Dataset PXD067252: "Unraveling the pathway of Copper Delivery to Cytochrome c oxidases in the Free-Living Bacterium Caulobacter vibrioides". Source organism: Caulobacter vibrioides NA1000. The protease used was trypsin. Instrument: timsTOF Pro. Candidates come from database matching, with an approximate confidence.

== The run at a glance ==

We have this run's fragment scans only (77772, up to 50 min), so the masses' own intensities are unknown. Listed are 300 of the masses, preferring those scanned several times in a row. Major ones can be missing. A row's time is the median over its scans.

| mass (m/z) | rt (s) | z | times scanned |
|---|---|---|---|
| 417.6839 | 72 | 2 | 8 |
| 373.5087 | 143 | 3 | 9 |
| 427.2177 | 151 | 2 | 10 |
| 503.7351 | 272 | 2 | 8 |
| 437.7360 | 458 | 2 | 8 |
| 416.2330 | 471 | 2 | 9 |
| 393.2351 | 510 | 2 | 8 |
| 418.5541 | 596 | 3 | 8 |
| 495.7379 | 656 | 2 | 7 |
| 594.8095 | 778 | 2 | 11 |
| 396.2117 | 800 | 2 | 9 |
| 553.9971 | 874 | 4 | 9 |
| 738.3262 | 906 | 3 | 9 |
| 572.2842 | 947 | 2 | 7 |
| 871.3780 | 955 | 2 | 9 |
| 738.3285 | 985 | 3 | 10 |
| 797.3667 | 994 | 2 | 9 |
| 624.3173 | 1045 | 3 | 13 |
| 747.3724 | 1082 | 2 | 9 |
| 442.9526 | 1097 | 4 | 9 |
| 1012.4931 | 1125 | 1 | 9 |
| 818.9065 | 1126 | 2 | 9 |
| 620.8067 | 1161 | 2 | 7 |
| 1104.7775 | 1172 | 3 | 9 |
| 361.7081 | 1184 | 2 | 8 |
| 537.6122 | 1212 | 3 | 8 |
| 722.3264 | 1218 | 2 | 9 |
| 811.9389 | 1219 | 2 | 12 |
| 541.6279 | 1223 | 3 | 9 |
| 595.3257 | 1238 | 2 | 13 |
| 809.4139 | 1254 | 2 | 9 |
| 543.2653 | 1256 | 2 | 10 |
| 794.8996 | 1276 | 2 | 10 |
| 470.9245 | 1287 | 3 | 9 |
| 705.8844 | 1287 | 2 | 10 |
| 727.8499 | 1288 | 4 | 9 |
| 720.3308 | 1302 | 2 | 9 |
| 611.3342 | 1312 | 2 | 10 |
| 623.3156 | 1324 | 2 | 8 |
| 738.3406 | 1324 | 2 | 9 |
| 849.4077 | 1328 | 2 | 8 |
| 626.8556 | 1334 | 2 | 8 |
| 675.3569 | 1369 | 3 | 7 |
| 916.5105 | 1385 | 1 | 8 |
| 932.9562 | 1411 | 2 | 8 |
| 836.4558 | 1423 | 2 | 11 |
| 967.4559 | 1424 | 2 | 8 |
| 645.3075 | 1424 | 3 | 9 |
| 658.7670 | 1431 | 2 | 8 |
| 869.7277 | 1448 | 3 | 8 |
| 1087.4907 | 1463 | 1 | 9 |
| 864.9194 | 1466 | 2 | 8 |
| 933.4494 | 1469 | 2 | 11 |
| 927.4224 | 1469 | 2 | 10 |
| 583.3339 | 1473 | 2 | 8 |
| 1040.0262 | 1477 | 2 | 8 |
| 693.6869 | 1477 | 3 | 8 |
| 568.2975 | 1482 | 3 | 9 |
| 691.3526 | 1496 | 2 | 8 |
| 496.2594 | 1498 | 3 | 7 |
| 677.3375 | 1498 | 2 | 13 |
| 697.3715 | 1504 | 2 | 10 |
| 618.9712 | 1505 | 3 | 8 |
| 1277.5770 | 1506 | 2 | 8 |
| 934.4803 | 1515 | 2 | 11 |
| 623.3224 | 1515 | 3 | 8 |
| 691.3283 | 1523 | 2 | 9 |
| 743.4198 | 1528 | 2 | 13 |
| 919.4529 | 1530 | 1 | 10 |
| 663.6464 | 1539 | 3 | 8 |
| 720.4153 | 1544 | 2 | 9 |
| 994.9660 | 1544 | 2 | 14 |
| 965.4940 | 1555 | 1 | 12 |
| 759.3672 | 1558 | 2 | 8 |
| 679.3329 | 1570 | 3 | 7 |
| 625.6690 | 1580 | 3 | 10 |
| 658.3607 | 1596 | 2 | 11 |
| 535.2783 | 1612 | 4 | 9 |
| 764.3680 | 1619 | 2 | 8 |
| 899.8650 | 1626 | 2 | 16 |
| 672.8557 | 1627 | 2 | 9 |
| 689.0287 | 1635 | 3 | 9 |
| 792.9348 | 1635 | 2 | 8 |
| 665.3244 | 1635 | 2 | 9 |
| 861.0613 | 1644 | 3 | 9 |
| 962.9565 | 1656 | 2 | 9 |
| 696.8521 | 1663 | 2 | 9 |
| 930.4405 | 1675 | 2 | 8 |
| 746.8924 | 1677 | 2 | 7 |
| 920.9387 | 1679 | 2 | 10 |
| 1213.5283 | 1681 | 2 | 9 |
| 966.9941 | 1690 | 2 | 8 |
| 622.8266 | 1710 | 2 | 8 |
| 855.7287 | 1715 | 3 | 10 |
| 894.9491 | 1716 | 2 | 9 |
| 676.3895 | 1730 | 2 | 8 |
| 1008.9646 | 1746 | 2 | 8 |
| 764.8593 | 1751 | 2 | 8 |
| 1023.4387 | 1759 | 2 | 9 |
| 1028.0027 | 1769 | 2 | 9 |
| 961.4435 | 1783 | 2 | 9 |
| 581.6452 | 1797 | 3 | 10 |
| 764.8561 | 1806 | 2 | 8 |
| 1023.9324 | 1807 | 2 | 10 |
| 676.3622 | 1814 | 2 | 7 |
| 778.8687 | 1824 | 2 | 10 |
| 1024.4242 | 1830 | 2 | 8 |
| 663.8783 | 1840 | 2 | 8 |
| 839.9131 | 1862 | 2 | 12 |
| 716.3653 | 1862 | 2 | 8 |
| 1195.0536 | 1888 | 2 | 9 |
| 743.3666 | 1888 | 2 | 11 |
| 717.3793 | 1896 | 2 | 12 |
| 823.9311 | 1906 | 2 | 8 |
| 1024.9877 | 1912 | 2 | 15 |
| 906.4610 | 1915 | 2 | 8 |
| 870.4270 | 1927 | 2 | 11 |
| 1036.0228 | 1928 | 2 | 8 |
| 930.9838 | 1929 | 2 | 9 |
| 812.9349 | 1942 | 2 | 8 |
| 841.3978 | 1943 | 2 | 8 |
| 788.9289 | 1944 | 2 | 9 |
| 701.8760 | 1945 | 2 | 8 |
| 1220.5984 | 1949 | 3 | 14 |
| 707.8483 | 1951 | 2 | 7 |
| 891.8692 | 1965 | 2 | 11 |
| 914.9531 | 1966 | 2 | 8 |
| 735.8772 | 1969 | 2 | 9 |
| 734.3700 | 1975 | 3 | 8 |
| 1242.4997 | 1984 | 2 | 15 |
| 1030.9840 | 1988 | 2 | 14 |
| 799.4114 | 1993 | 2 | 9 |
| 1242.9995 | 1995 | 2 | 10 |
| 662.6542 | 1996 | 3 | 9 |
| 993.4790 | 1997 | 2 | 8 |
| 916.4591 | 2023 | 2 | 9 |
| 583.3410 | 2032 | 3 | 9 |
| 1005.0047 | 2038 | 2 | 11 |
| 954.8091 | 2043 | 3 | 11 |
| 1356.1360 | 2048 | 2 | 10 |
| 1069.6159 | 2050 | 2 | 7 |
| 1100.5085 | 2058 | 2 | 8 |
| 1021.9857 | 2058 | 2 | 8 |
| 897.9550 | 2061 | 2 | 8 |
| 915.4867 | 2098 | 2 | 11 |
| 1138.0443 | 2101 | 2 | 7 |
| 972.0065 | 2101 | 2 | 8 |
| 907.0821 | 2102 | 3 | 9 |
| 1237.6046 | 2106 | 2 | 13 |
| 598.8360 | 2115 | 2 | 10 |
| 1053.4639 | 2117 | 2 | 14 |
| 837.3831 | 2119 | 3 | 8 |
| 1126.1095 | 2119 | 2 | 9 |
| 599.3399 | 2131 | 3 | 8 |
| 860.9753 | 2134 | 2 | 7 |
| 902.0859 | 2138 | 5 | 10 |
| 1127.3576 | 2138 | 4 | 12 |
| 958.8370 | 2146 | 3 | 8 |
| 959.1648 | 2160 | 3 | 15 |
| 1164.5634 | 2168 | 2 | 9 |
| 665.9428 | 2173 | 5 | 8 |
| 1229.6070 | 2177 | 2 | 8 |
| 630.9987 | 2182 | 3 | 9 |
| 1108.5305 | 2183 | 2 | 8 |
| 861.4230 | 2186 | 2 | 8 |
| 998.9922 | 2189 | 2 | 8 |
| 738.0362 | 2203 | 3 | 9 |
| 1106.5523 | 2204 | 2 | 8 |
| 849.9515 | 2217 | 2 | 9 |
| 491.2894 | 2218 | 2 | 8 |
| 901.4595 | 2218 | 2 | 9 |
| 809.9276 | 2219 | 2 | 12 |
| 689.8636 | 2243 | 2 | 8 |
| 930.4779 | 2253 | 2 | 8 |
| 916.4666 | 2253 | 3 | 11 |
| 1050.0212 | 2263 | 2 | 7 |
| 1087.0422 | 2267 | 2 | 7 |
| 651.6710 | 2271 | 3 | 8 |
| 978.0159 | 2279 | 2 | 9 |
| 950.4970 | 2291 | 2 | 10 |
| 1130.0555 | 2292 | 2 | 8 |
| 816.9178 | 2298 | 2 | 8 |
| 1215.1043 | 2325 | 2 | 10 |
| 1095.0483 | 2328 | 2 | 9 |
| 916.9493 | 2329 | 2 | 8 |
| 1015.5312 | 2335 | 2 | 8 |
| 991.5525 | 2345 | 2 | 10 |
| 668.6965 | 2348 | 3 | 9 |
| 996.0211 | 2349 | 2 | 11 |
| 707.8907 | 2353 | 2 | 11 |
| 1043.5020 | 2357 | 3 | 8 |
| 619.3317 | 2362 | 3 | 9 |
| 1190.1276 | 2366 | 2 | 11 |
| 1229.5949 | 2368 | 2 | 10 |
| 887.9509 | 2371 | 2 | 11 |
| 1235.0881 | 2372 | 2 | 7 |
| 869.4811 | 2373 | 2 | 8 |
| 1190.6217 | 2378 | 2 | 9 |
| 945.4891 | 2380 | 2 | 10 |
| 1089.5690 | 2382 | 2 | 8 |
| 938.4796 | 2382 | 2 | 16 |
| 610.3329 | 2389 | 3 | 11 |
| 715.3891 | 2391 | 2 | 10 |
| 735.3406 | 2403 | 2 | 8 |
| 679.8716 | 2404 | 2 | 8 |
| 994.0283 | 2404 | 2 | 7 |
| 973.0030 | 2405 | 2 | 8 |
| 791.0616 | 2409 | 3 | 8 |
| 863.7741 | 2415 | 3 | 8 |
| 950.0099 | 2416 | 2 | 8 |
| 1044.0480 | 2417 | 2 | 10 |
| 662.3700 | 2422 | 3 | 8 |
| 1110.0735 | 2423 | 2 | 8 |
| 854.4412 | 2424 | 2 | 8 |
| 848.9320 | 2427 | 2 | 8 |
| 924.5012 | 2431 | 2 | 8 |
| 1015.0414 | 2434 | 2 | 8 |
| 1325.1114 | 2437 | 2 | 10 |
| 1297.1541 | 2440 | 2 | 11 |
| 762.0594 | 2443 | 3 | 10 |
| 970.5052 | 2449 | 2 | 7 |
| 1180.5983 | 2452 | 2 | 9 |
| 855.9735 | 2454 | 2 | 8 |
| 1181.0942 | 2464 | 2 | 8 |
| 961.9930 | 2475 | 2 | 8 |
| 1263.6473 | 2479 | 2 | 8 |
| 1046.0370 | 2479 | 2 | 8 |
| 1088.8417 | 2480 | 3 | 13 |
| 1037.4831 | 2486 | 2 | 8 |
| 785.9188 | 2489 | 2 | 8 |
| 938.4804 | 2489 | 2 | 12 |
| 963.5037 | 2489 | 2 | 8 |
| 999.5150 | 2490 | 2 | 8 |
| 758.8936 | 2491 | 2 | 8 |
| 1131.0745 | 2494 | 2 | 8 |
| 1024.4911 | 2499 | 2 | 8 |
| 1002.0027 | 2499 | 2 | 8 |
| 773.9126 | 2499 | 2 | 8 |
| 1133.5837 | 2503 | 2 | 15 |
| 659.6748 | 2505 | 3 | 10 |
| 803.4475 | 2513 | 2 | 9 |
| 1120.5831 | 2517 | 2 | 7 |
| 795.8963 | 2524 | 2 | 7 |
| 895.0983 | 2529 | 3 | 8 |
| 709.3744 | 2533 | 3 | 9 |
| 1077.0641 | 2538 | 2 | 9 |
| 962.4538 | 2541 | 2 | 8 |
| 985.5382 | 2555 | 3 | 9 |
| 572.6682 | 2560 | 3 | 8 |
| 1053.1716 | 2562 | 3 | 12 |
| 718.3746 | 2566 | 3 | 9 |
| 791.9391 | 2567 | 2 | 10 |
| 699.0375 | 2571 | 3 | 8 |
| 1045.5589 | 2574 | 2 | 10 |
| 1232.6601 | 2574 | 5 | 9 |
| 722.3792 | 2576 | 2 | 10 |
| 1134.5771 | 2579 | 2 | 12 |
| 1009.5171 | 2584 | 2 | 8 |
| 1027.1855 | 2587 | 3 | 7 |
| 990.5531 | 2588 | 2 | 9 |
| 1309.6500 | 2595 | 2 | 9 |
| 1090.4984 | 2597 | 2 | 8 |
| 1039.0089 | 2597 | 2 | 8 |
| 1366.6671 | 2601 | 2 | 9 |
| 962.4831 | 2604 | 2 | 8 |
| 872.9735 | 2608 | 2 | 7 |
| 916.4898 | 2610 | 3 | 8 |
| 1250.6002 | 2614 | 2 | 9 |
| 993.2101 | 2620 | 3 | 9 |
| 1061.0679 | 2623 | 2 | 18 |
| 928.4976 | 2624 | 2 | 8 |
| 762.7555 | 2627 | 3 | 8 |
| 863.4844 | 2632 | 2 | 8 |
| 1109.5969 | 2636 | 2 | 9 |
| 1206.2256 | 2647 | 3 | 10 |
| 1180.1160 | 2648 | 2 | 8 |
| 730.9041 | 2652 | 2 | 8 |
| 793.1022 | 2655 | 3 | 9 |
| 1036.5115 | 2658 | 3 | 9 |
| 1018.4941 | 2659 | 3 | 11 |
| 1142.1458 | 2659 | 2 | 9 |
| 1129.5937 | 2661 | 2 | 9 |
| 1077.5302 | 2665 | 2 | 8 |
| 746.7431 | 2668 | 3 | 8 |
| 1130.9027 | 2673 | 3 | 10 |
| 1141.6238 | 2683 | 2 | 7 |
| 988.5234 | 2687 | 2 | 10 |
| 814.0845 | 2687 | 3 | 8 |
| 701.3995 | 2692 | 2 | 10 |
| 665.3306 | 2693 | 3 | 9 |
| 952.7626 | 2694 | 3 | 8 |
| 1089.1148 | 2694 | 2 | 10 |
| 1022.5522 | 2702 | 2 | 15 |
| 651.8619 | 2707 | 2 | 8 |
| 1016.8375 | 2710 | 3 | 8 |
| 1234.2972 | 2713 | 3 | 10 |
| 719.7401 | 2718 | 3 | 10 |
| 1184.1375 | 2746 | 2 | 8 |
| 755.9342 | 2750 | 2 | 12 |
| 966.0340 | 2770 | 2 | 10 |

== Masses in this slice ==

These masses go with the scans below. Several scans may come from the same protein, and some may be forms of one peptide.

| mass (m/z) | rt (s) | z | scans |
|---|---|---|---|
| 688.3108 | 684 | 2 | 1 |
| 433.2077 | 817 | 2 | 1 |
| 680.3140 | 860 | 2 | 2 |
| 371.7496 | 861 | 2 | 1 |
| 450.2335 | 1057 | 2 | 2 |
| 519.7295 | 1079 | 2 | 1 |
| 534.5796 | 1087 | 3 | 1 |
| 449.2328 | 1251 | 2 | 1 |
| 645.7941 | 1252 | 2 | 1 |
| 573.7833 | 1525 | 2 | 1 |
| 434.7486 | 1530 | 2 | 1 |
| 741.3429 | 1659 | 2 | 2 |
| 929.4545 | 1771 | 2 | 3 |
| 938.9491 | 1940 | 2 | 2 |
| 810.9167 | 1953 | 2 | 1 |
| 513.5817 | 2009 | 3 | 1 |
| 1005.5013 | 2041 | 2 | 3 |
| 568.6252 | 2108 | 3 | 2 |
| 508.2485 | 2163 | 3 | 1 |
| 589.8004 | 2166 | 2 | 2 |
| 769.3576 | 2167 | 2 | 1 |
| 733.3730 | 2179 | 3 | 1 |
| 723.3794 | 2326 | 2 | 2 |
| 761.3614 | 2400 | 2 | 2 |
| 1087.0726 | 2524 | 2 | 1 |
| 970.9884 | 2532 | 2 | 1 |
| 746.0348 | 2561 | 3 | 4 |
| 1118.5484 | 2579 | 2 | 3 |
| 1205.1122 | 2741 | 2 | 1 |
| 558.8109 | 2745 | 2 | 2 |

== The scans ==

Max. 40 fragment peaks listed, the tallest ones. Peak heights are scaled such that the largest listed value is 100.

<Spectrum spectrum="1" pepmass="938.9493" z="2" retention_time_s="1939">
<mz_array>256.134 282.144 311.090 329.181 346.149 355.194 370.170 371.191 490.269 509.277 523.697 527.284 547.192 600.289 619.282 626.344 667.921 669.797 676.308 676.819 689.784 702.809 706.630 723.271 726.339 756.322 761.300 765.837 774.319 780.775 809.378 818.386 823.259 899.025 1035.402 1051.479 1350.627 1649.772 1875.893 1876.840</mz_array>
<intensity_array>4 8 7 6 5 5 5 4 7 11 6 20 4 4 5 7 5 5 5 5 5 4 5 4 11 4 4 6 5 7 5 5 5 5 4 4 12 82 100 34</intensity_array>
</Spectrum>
Likeliest peptide: AGVPTTPGYLGEDQ[+0.9840]SVER, probability 0.50; something unlisted, probability 0.50
Interpreted peaks: 490.269 -> y4; 509.277 -> b6-H2O; 527.284 -> b6; 726.339 -> y13^2+; 1350.627 -> y12; 1649.772 -> y15

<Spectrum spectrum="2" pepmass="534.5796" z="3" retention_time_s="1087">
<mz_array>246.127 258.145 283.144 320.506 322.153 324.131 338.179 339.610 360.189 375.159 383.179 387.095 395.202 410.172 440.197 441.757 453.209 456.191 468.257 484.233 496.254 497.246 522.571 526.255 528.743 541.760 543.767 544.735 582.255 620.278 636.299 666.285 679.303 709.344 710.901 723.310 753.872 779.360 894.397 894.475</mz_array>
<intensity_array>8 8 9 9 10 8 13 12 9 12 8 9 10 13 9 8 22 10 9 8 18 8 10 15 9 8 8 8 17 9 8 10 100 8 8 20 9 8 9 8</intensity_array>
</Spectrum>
Likeliest peptide: VGTHTPNGGTPEDYR with an M+1 precursor, probability 0.90
Interpreted peaks: 258.145 -> b3; 338.179 -> y2; 395.202 -> b4; 453.209 -> y3; 468.257 -> a5; 496.254 -> b5; 544.735 -> y10-NH3^2+; 582.255 -> y4; 679.303 -> y5; 894.397 -> y8

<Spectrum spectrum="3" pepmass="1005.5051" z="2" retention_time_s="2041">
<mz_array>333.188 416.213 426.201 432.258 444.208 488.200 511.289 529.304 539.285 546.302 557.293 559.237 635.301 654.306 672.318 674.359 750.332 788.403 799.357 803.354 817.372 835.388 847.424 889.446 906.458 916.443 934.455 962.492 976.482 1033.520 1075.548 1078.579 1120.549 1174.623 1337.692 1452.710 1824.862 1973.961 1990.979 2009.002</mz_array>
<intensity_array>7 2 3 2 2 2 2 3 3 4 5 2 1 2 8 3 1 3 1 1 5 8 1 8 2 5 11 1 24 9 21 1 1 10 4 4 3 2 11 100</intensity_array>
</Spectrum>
Likeliest peptide: no peptide assigned
Some peaks fit a peptide that may have been co-isolated: LANGSIDYVVSTNQNVASR/2 at m/z 1004.50, with 333.188 -> y3; 432.258 -> y4; 546.302 -> y5; 674.359 -> y6; 788.403 -> y7; 889.446 -> y8; 976.482 -> y9; 1075.548 -> y10; 1174.623 -> y11; 1452.710 -> y13

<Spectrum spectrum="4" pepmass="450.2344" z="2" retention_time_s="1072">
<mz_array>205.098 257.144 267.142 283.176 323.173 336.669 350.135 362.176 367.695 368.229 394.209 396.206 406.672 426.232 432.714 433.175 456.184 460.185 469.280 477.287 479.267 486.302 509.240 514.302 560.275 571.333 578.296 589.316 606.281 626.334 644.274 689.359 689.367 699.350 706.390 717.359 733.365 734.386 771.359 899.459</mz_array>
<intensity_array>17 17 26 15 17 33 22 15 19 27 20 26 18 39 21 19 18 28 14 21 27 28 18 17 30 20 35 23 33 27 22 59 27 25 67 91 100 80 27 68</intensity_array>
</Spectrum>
Likeliest peptide: KKQEGYF, probability 0.95
Interpreted peaks: 350.135 -> EGY internal; 367.695 -> b6^2+; 368.229 -> b3-NH3; 486.302 -> a4; 514.302 -> b4; 706.390 -> a6; 717.359 -> b6-NH3; 734.386 -> b6; 771.359 -> y6; 899.459 -> p

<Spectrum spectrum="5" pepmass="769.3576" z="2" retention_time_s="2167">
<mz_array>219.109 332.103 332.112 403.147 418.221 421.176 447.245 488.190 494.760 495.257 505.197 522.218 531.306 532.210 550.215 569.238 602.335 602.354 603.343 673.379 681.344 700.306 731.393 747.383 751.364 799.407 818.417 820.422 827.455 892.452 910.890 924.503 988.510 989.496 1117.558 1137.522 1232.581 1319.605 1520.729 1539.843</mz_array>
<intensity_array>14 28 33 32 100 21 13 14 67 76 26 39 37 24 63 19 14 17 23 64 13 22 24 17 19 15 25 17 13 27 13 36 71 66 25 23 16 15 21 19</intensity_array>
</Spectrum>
Likeliest peptide: AFSDEPAM[+15.9949]AAIGWR, probability 0.99
Interpreted peaks: 219.109 -> b2; 332.112 -> SDE internal; 418.221 -> y3; 421.176 -> b4; 494.760 -> y9^2+; 495.257 -> y9^2+ isotope; 522.218 -> a5; 531.306 -> y4; 532.210 -> b5-H2O; 550.215 -> b5; 602.335 -> y5; 673.379 -> y6; 700.306 -> b7-H2O; 820.422 -> y7; 827.455 -> y8-CH4SO; 924.503 -> y9-CH4SO; 988.510 -> y9; 1117.558 -> y10; 1232.581 -> y11; 1319.605 -> y12

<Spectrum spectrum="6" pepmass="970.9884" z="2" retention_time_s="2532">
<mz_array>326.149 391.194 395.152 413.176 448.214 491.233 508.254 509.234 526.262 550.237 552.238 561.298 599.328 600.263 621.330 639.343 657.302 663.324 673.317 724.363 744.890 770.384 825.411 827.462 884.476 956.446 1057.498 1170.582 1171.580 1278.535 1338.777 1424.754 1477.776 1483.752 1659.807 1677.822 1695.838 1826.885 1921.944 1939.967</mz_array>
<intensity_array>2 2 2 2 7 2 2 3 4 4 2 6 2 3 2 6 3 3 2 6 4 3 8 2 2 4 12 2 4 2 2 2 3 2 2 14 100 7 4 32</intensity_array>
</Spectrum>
Likeliest peptide: unknown

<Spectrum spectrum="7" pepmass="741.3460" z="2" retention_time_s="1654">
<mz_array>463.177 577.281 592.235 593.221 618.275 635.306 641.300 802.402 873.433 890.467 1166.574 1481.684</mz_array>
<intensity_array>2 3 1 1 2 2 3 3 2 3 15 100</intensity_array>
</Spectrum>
Likeliest peptide: AEDFEAALGSC[+57.0215]RR, probability 0.90
Interpreted peaks: 463.177 -> b4; 592.235 -> b5; 618.275 -> y5-NH3; 635.306 -> y5; 641.300 -> y11^2+; 802.402 -> y7-NH3; 873.433 -> y8-NH3; 890.467 -> y8; 1166.574 -> y10; 1481.684 -> p

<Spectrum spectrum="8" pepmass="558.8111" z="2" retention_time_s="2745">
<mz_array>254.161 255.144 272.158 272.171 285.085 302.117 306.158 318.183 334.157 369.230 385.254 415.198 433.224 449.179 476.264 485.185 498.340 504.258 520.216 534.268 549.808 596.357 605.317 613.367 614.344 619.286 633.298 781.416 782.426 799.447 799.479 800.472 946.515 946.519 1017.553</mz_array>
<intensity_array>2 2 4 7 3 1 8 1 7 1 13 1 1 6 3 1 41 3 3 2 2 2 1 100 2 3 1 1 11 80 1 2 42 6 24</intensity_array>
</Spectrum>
Likeliest peptide: VAFWDLLPR, probability 0.99
Interpreted peaks: 254.161 -> y2-H2O; 255.144 -> y2-NH3; 272.171 -> y2; 306.158 -> FW-CO internal; 318.183 -> b3; 334.157 -> FW internal; 385.254 -> y3; 415.198 -> WDL internal; 449.179 -> FWD internal; 476.264 -> a4; 498.340 -> y4; 504.258 -> b4; 520.216 -> AFWD internal; 549.808 -> p-H2O^2+; 613.367 -> y5; 619.286 -> b5; 782.426 -> y6-NH3; 799.447 -> y6; 946.515 -> y7; 1017.553 -> y8

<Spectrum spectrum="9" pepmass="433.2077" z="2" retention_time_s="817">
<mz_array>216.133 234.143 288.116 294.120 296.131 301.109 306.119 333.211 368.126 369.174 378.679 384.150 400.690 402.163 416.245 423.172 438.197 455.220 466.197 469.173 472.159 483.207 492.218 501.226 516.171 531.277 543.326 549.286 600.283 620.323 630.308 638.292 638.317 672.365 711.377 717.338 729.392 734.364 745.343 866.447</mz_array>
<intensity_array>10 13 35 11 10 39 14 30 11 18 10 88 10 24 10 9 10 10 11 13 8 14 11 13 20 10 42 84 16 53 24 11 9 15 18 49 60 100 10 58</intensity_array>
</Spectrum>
Likeliest peptide: MNADTVSK, probability 0.99
Interpreted peaks: 216.133 -> y2-H2O; 234.143 -> y2; 288.116 -> ADT internal; 333.211 -> y3; 402.163 -> NADT internal; 416.245 -> y4-H2O; 516.171 -> b5-NH3; 531.277 -> y5-H2O; 549.286 -> y5; 620.323 -> y6; 717.338 -> y7-NH3; 734.364 -> y7

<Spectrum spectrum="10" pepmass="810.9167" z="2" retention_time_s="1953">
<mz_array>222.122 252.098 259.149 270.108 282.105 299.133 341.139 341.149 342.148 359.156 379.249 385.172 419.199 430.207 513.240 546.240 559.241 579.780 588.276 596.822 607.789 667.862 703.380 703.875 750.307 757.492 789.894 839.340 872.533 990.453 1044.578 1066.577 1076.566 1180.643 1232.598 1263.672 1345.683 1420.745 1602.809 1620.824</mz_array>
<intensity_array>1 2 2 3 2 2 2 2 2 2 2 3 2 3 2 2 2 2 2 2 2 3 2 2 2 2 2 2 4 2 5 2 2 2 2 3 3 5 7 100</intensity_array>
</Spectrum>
Likeliest peptide: EASAAFGDDRVLLEK, probability 0.99
Interpreted peaks: 270.108 -> b3-H2O; 341.149 -> b4-H2O; 359.156 -> b4; 559.241 -> b6-H2O; 607.789 -> b12-H2O^2+; 757.492 -> y6; 872.533 -> y7; 1044.578 -> y9; 1232.598 -> b12; 1345.683 -> b13; 1420.745 -> y13; 1620.824 -> p

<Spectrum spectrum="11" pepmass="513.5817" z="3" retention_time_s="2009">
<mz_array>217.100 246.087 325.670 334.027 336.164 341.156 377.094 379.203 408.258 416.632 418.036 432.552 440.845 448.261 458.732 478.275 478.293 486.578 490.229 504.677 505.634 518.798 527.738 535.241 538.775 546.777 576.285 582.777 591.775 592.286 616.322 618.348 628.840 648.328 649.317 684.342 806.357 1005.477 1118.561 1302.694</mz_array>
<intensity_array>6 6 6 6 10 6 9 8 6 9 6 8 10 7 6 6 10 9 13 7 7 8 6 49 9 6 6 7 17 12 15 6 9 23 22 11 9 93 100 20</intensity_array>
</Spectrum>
Likeliest peptide: DGALIM[+15.9949]VDDDRFR, probability 0.90
Interpreted peaks: 432.552 -> y10^3+; 478.293 -> y3; 535.241 -> y8^2+; 576.285 -> y4-NH3; 582.777 -> y9-H2O^2+; 591.775 -> y9^2+; 616.322 -> y10-CH4SO^2+; 648.328 -> y10^2+; 806.357 -> y6-NH3; 1005.477 -> y8-CH4SO; 1118.561 -> y9-CH4SO

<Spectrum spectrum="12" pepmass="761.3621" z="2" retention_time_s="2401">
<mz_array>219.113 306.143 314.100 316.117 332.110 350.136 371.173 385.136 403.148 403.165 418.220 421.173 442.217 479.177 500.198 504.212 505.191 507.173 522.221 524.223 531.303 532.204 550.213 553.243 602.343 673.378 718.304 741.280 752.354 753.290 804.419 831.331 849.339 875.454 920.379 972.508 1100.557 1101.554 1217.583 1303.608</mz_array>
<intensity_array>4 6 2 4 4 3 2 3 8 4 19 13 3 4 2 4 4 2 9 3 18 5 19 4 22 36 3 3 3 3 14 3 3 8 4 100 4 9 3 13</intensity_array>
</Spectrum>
Against scan 5, this peptide measures about 15.99 Da lighter. Shared peaks include scan 5's b2, b4, b5, y3, y4, y5 and y6. Moved by the same mass: that scan's y7 to 804.419, y9 to 972.508, y10 to 1101.554, y12 to 1303.608.
Likeliest peptide: AFSDEPAMAAIGWR, probability 0.99
Interpreted peaks: 219.113 -> b2; 306.143 -> b3; 314.100 -> SDE-H2O internal; 332.110 -> SDE internal; 350.136 -> FSD internal; 371.173 -> PAMA internal; 403.165 -> b4-H2O; 418.220 -> y3; 421.173 -> b4; 479.177 -> FSDE internal; 522.221 -> a5; 531.303 -> y4; 532.204 -> b5-H2O; 550.213 -> b5; 602.343 -> y5; 673.378 -> y6; 718.304 -> b7; 752.354 -> p-H2O^2+; 804.419 -> y7; 831.331 -> b8-H2O; 849.339 -> b8; 875.454 -> y8; 920.379 -> b9; 972.508 -> y9; 1101.554 -> y10; 1303.608 -> y12

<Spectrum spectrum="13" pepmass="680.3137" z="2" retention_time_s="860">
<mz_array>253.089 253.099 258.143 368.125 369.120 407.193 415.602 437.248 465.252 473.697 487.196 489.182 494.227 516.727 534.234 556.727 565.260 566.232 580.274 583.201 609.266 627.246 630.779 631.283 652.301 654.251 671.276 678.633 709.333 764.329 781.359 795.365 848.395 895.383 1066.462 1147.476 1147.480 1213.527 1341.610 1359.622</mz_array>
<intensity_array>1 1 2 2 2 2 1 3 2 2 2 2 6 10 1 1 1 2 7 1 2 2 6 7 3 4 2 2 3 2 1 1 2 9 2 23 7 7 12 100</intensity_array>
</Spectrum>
Likeliest peptide: VIDHDQSASMEK, probability 0.99
Interpreted peaks: 258.143 -> y2-H2O; 407.193 -> y3; 437.248 -> a4; 465.252 -> b4; 494.227 -> y4; 516.727 -> y9^2+; 534.234 -> b10-NH3^2+; 565.260 -> y5; 580.274 -> b5; 630.779 -> y11^2+; 631.283 -> y11^2+ isotope; 652.301 -> y6; 795.365 -> b7; 848.395 -> b8-H2O; 895.383 -> y8; 1066.462 -> b10-H2O; 1147.476 -> y10; 1213.527 -> b11; 1359.622 -> p

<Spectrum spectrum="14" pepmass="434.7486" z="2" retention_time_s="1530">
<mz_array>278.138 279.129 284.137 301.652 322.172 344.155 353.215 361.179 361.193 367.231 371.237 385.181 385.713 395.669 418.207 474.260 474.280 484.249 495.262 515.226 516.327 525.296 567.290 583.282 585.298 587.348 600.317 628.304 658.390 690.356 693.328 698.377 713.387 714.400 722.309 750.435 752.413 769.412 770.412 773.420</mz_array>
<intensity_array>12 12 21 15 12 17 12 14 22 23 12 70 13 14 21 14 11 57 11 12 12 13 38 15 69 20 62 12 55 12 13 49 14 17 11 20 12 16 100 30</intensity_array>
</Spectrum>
Likeliest peptide: VALTVTGAH, probability 0.99
Interpreted peaks: 284.137 -> y3; 367.231 -> b4-H2O; 385.181 -> y4; 484.249 -> y5; 567.290 -> y6-H2O; 585.298 -> y6; 698.377 -> y7; 769.412 -> y8

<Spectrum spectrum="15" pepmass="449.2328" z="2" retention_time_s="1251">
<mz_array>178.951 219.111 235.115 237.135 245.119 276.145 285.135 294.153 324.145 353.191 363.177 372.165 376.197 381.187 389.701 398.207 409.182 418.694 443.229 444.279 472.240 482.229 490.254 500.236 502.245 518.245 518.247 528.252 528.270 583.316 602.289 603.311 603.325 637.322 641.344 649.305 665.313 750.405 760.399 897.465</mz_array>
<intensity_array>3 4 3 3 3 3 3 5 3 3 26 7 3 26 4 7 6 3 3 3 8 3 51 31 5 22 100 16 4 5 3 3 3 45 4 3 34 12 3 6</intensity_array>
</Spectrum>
Likeliest peptide: HGVSHFIT, probability 0.99
Interpreted peaks: 276.145 -> b3-H2O; 285.135 -> HF internal; 294.153 -> b3; 353.191 -> a4; 363.177 -> b4-H2O; 372.165 -> SHF internal; 381.187 -> b4; 389.701 -> b7^2+; 490.254 -> a5; 500.236 -> b5-H2O; 518.247 -> b5; 637.322 -> a6; 665.313 -> b6; 760.399 -> y7

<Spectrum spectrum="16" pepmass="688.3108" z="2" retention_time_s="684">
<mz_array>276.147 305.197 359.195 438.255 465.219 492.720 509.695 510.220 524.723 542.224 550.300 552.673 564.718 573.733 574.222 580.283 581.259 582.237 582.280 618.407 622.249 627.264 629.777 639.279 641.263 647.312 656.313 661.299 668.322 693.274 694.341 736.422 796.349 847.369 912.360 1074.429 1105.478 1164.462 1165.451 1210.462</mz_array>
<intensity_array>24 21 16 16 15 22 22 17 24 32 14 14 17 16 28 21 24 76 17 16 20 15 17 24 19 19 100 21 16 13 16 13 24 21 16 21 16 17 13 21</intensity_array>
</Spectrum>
Against scan 13, this peptide measures about 15.99 Da heavier. The peaks in common include scan 13's b5. Shifted by that mass, divided by the ion's charge: scan 13's y4 to 510.220, y5 to 581.259, y9^2+ to 524.723.
Likeliest peptide: VIDHDQSASM[+15.9949]EK, probability 0.90
Interpreted peaks: 359.195 -> y3-CH4SO; 492.720 -> y9-CH4SO^2+; 510.220 -> y4; 524.723 -> y9^2+; 542.224 -> b10-NH3^2+; 573.733 -> y10-NH3^2+; 580.283 -> b5; 581.259 -> y5; 582.237 -> y10^2+; 629.777 -> y11-H2O^2+; 656.313 -> p-CH4SO^2+; 796.349 -> y7

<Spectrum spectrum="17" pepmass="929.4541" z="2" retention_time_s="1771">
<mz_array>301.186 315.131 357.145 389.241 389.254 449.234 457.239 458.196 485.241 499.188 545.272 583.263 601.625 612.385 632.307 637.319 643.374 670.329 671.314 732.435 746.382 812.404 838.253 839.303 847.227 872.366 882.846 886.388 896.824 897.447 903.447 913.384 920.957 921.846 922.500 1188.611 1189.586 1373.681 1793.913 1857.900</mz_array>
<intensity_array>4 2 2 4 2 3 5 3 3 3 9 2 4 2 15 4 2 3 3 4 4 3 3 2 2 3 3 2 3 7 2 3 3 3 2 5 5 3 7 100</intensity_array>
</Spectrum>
Likeliest peptide: IGGAGEGGASDGAILSPM[+15.9949]PGK, probability 0.90
Interpreted peaks: 301.186 -> y3; 457.239 -> a6; 485.241 -> b6; 545.272 -> y5; 632.307 -> y6; 872.366 -> b11; 920.957 -> p-NH3^2+; 1188.611 -> y12; 1373.681 -> y15; 1857.900 -> p

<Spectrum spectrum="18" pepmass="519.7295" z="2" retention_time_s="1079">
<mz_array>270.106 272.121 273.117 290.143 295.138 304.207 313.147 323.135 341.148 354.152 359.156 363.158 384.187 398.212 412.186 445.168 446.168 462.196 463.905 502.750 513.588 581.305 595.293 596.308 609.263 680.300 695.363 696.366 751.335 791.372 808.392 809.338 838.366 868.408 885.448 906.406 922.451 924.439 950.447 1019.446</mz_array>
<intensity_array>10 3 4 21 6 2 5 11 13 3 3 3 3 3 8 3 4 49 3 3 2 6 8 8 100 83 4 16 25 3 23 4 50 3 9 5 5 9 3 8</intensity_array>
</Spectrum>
Against scan 10, the neutral mass is about 582.37 Da lighter. The peaks in common include that scan's b4. Shifted by that mass: scan 10's y9 to 462.196 (y4 here), y13 to 838.366 (y8 here).
Likeliest peptide: EASAAFGDDR, probability 0.99
Interpreted peaks: 270.106 -> b3-H2O; 273.117 -> y2-NH3; 290.143 -> y2; 341.148 -> b4-H2O; 359.156 -> b4; 412.186 -> b5-H2O; 445.168 -> y4-NH3; 462.196 -> y4; 609.263 -> y5; 680.300 -> y6; 751.335 -> y7; 838.366 -> y8

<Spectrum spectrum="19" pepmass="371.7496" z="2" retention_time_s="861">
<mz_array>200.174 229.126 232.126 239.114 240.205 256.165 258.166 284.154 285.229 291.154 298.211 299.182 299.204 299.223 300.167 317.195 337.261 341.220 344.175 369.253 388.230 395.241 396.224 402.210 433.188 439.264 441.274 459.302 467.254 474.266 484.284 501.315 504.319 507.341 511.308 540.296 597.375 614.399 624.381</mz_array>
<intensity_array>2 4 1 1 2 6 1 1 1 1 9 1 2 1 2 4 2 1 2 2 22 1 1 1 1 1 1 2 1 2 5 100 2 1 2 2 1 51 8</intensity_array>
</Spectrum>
Likeliest peptide: KILAAAR, probability 0.95
Interpreted peaks: 229.126 -> y2-NH3; 256.165 -> LAA internal; 298.211 -> ILA internal; 299.182 -> y3-H2O; 300.167 -> y3-NH3; 317.195 -> y3; 337.261 -> b3-H2O; 388.230 -> y4; 484.284 -> y5-NH3; 501.315 -> y5; 597.375 -> y6-NH3; 614.399 -> y6

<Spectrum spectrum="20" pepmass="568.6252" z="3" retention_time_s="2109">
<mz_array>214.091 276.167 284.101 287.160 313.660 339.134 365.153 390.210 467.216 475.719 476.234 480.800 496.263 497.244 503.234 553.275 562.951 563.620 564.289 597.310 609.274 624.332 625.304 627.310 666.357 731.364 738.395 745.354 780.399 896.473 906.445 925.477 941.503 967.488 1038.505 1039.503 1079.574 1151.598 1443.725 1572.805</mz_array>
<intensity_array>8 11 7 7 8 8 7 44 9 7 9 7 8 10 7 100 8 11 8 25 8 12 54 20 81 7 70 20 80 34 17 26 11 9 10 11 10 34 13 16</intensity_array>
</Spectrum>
Likeliest peptide: NQRPELWNLYNTR, probability 0.99
Interpreted peaks: 276.167 -> y2; 390.210 -> y3; 496.263 -> b4; 553.275 -> y4; 562.951 -> p-NH3^3+; 597.310 -> a5; 625.304 -> b5; 666.357 -> y5; 738.395 -> b6; 780.399 -> y6; 1038.505 -> b8; 1039.503 -> b8 isotope; 1079.574 -> y8; 1151.598 -> b9; 1572.805 -> y12-NH3

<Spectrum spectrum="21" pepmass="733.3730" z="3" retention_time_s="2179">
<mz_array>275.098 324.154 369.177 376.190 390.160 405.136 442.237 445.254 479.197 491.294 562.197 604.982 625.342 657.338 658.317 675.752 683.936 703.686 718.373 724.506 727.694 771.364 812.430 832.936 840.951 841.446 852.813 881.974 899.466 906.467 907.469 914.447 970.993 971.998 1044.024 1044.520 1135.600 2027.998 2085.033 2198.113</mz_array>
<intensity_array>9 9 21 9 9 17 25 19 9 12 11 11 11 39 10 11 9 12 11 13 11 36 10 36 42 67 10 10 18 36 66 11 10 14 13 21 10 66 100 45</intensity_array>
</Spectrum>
Likeliest peptide: IGSEMGFDLLVHKNPDAQAR, probability 0.99
Interpreted peaks: 369.177 -> b4-H2O; 376.190 -> FDL internal; 445.254 -> y4; 657.338 -> y6; 727.694 -> p-NH3^3+; 771.364 -> y7; 812.430 -> y14^2+; 840.951 -> y15^2+; 841.446 -> y15^2+ isotope; 899.466 -> y8; 906.467 -> y16^2+; 970.993 -> y17^2+; 1135.600 -> y10; 2027.998 -> y18; 2085.033 -> y19; 2198.113 -> p

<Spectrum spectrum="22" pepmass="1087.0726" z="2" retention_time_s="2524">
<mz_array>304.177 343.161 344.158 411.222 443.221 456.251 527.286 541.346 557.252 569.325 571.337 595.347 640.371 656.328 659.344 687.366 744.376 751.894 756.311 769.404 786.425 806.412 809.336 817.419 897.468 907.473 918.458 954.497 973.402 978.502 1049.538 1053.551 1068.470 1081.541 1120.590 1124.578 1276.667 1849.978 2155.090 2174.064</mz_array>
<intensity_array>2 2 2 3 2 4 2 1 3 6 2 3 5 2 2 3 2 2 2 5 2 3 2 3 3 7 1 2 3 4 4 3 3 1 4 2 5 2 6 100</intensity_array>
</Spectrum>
Likeliest peptide: AAAELIAEQGVAAATFENIGAR, probability 0.99
Interpreted peaks: 343.161 -> b4; 456.251 -> b5; 569.325 -> b6; 640.371 -> b7; 659.344 -> y6; 769.404 -> b8; 806.412 -> y7; 897.468 -> b9; 907.473 -> y8; 954.497 -> b10; 978.502 -> y9; 1049.538 -> y10; 1053.551 -> b11; 1120.590 -> y11; 1124.578 -> b12; 1276.667 -> y13

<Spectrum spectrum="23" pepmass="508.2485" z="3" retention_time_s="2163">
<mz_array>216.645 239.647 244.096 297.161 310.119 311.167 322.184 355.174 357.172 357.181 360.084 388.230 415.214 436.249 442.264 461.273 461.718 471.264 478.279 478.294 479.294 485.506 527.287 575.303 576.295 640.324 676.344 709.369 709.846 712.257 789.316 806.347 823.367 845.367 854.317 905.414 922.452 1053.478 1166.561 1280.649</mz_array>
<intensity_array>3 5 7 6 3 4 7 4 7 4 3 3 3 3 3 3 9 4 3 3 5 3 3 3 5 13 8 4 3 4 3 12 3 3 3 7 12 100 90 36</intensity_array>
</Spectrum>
Likeliest peptide: DGALIMVDDDRFR, probability 0.99
Interpreted peaks: 239.647 -> y3^2+; 244.096 -> b3; 297.161 -> y4^2+; 322.184 -> y2; 357.181 -> b4; 461.718 -> y7^2+; 478.294 -> y3; 575.303 -> y4-H2O; 576.295 -> y4-NH3; 640.324 -> y10^2+; 806.347 -> y6-NH3; 823.367 -> y6; 905.414 -> y7-NH3; 922.452 -> y7; 1053.478 -> y8; 1166.561 -> y9

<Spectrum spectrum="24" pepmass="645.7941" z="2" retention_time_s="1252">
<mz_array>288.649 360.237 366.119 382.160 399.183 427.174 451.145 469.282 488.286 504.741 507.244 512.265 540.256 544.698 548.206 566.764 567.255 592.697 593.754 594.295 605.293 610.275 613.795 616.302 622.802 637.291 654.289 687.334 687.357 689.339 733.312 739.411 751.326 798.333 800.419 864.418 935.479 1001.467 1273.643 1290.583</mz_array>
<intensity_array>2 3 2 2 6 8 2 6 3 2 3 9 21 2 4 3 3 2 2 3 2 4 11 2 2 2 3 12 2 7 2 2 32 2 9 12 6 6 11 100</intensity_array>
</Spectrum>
Likeliest peptide: ASMHLPM[+15.9949]STDGK, probability 0.99
Interpreted peaks: 399.183 -> a4; 427.174 -> b4; 451.145 -> M[+15.9949]STD internal; 507.244 -> y5; 512.265 -> a5; 540.256 -> b5; 566.764 -> y10^2+; 610.275 -> y11^2+; 613.795 -> p-CH4SO^2+; 637.291 -> p-NH3^2+; 654.289 -> y6; 687.334 -> y7-CH4SO; 733.312 -> y7-H2O; 751.326 -> y7; 800.419 -> y8-CH4SO; 864.418 -> y8; 1001.467 -> y9; 1290.583 -> p

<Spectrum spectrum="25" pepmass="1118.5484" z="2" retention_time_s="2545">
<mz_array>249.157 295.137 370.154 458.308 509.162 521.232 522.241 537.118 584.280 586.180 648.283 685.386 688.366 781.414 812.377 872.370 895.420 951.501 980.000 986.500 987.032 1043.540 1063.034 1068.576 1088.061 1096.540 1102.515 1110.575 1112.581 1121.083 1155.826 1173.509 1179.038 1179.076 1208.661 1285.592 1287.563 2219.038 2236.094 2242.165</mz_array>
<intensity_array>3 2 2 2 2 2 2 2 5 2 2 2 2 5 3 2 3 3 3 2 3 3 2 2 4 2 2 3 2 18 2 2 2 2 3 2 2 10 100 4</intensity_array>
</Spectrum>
Likeliest peptide: NYKDYSTWNLGLAYALTDK, probability 0.90
Interpreted peaks: 521.232 -> b4; 781.414 -> y7; 872.370 -> b7; 951.501 -> y9; 980.000 -> y17^2+; 1285.592 -> b10; 2236.094 -> p

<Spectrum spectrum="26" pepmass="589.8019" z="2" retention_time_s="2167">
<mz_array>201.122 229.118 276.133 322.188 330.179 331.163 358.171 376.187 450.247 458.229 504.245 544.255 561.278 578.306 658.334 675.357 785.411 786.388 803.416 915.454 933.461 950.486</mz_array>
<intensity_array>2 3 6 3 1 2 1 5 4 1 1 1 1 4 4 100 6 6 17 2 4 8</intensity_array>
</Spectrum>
Likeliest peptide: DLFQPQQFR, probability 0.99
Interpreted peaks: 201.122 -> a2; 229.118 -> b2; 276.133 -> FQ internal; 322.188 -> y2; 376.187 -> b3; 450.247 -> y3; 504.245 -> b4; 561.278 -> y4-NH3; 578.306 -> y4; 658.334 -> y5-NH3; 675.357 -> y5; 786.388 -> y6-NH3; 803.416 -> y6; 933.461 -> y7-NH3; 950.486 -> y7

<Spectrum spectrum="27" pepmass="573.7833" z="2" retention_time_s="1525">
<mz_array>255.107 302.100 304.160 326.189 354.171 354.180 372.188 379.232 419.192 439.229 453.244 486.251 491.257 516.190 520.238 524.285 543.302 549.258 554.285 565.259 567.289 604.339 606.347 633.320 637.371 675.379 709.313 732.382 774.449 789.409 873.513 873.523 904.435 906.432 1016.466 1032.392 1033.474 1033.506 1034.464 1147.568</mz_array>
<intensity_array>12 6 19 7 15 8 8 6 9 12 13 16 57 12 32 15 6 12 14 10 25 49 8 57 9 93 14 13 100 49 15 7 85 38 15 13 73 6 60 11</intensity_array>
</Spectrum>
Likeliest peptide: IEDGVLTDER, probability 0.99
Interpreted peaks: 302.100 -> EDG internal; 304.160 -> y2; 419.192 -> y3; 520.238 -> y4; 633.320 -> y5; 732.382 -> y6; 789.409 -> y7; 904.435 -> y8; 1016.466 -> y9-NH3; 1033.474 -> y9
Likely interfering peptide: GGGTVVAIGASTR/2 at m/z 573.32, with 372.188 -> b5; 491.257 -> y5; 604.339 -> y6; 675.379 -> y7; 774.449 -> y8; 873.513 -> y9

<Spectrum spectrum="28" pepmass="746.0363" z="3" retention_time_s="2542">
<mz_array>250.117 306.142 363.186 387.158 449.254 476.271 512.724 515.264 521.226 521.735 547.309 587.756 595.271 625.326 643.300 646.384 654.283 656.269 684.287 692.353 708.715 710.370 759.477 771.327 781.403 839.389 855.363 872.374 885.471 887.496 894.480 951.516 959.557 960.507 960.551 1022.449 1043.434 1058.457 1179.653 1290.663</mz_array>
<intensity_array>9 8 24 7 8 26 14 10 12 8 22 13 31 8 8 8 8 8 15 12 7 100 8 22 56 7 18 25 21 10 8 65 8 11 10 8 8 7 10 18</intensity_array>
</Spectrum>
Same neutral mass as scan 25, in a different charge state and at about the same time. Shared peaks include scan 25's b4, b7, y7 and y9.
Likeliest peptide: NYKDYSTWNLGLAYALTDK, probability 0.99
Interpreted peaks: 250.117 -> a2; 306.142 -> AYA internal; 363.186 -> y3; 476.271 -> y4; 521.226 -> b4; 547.309 -> y5; 643.300 -> b10^2+; 684.287 -> b5; 692.353 -> y6-H2O; 710.370 -> y6; 771.327 -> b6; 781.403 -> y7; 855.363 -> b7-NH3; 872.374 -> b7; 894.480 -> y8; 951.516 -> y9; 1058.457 -> b8

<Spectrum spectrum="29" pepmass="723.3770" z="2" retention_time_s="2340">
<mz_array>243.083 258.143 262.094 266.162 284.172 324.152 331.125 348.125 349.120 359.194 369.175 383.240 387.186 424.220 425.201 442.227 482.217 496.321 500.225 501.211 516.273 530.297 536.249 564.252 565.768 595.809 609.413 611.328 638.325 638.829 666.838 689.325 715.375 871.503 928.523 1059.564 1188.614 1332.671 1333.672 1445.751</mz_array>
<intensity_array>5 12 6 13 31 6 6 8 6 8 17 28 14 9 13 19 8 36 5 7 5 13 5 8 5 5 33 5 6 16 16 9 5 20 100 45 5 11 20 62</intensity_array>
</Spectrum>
Likeliest peptide: IGSEMGFDLLVHK, probability 0.99
Interpreted peaks: 258.143 -> b3; 266.162 -> y2-H2O; 284.172 -> y2; 348.125 -> SEM internal; 359.194 -> a4; 369.175 -> b4-H2O; 383.240 -> y3; 387.186 -> b4; 496.321 -> y4; 500.225 -> b5-H2O; 609.413 -> y5; 638.325 -> y11^2+; 666.838 -> y12^2+; 871.503 -> y7; 928.523 -> y8; 1059.564 -> y9; 1188.614 -> y10; 1332.671 -> y12; 1445.751 -> p

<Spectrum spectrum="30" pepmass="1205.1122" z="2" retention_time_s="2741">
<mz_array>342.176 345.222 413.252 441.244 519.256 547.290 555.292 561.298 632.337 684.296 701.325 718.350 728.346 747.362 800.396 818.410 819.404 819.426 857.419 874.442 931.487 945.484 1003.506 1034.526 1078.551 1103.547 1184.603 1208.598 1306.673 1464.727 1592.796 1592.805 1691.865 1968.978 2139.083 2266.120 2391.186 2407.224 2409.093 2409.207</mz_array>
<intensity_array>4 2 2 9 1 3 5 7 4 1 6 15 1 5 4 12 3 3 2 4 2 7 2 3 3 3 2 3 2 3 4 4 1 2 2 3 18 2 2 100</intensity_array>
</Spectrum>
Likeliest peptide: AAQAVNYVGAGTVEFIADASEGLR, probability 0.99
Interpreted peaks: 342.176 -> b4; 345.222 -> y3; 413.252 -> a5; 441.244 -> b5; 555.292 -> b6; 561.298 -> y5; 632.337 -> y6; 701.325 -> b7-NH3; 718.350 -> b7; 747.362 -> y7; 800.396 -> b8-NH3; 818.410 -> y8; 857.419 -> b9-NH3; 874.442 -> b9; 931.487 -> y9; 945.484 -> b10; 1034.526 -> y20^2+; 1078.551 -> y10; 1103.547 -> b12; 1184.603 -> b13-H2O; 1306.673 -> y12; 1464.727 -> y14; 1592.796 -> y16; 1691.865 -> y17; 1968.978 -> y19; 2139.083 -> y21; 2409.207 -> p

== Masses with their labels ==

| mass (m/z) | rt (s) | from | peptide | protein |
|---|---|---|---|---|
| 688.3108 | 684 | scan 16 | VIDHDQSASM[+15.9949]EK | cysD |
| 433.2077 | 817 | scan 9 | MNADTVSK | Cytidine deaminase (A0A0H3CBF2) |
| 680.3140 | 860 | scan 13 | VIDHDQSASMEK | cysD |
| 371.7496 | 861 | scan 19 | KILAAAR | Methylcrotonyl-CoA carboxylase biotin-containing subunit (A0A0H3C9X8) |
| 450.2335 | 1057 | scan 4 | KKQEGYF | cysD |
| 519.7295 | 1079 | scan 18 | EASAAFGDDR | Methylcrotonyl-CoA carboxylase biotin-containing subunit (A0A0H3C9X8) |
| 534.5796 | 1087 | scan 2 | VGTHTPNGGTPEDYR with an M+1 precursor | CRP-family transcription regulator (A0A0H3C6P7) |
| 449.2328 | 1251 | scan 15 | HGVSHFIT | Succinate dehydrogenase hydrophobic membrane anchor subunit (A0A0H3CDM8) |
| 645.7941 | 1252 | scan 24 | ASMHLPM[+15.9949]STDGK | Methylcrotonyl-CoA carboxylase biotin-containing subunit (A0A0H3C9X8) |
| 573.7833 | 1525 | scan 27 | IEDGVLTDER | NADPH-dependent FMN reductase family protein (A0A0H3C714) |
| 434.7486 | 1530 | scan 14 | VALTVTGAH | Succinate dehydrogenase hydrophobic membrane anchor subunit (A0A0H3CDM8) |
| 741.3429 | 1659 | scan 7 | AEDFEAALGSC[+57.0215]RR | Methylcrotonyl-CoA carboxylase biotin-containing subunit (A0A0H3C9X8) |
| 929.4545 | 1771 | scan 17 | IGGAGEGGASDGAILSPM[+15.9949]PGK | Methylcrotonyl-CoA carboxylase biotin-containing subunit (A0A0H3C9X8) |
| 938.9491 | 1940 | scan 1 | AGVPTTPGYLGEDQ[+0.9840]SVER (uncertain) | Methylcrotonyl-CoA carboxylase biotin-containing subunit (A0A0H3C9X8), if the peptide is right |
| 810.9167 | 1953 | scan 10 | EASAAFGDDRVLLEK | Methylcrotonyl-CoA carboxylase biotin-containing subunit (A0A0H3C9X8) |
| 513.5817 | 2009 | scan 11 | DGALIM[+15.9949]VDDDRFR | cysD |
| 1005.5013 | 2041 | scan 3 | unassigned | - |
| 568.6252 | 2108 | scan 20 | NQRPELWNLYNTR | cysD |
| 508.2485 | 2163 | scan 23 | DGALIMVDDDRFR | cysD |
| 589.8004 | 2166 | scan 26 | DLFQPQQFR | Succinate dehydrogenase hydrophobic membrane anchor subunit (A0A0H3CDM8) |
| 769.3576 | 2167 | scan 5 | AFSDEPAM[+15.9949]AAIGWR | Methylcrotonyl-CoA carboxylase biotin-containing subunit (A0A0H3C9X8) |
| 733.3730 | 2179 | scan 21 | IGSEMGFDLLVHKNPDAQAR | cysD |
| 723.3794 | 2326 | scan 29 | IGSEMGFDLLVHK | cysD |
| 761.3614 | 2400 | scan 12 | AFSDEPAMAAIGWR | Methylcrotonyl-CoA carboxylase biotin-containing subunit (A0A0H3C9X8) |
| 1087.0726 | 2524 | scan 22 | AAAELIAEQGVAAATFENIGAR | TetR-family transcriptional regulator (A0A0H3C9G1) |
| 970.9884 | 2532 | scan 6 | unassigned | - |
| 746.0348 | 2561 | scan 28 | NYKDYSTWNLGLAYALTDK | Porin (A0A0H3CBE4) |
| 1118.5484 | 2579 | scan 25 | NYKDYSTWNLGLAYALTDK | Porin (A0A0H3CBE4) |
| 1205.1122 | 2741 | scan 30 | AAQAVNYVGAGTVEFIADASEGLR | Methylcrotonyl-CoA carboxylase biotin-containing subunit (A0A0H3C9X8) |
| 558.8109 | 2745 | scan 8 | VAFWDLLPR | Cytidine deaminase (A0A0H3CBF2) |

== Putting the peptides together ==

- Scans 4, 11, 13, 16, 20, 21, 23 and 29: 6 peptides of Sulfate adenylyltransferase subunit 2 (cysD, Q9A881). These scans cover residues 88-107, 171-183, 229-241 and 293-311 of its 311 residues.
- Scans 5, 7, 10, 12, 17, 18, 19, 24 and 30: 8 peptides of Methylcrotonyl-CoA carboxylase biotin-containing subunit (CCNA_02250, A0A0H3C9X8). These scans cover residues 65-71, 174-201, 262-285, 456-469, 500-511 and 571-591 of its 654 residues. Scan 1 may belong here too.
- Scans 8 and 9: 2 peptides of Cytidine deaminase (CCNA_03107, A0A0H3CBF2). These scans cover residues 1-8 and 124-132 of its 140 residues.
- Scans 14, 15 and 26: 3 peptides of Succinate dehydrogenase hydrophobic membrane anchor subunit (CCNA_03643, A0A0H3CDM8). These scans cover residues 17-25, 39-46 and 143-151 of its 151 residues.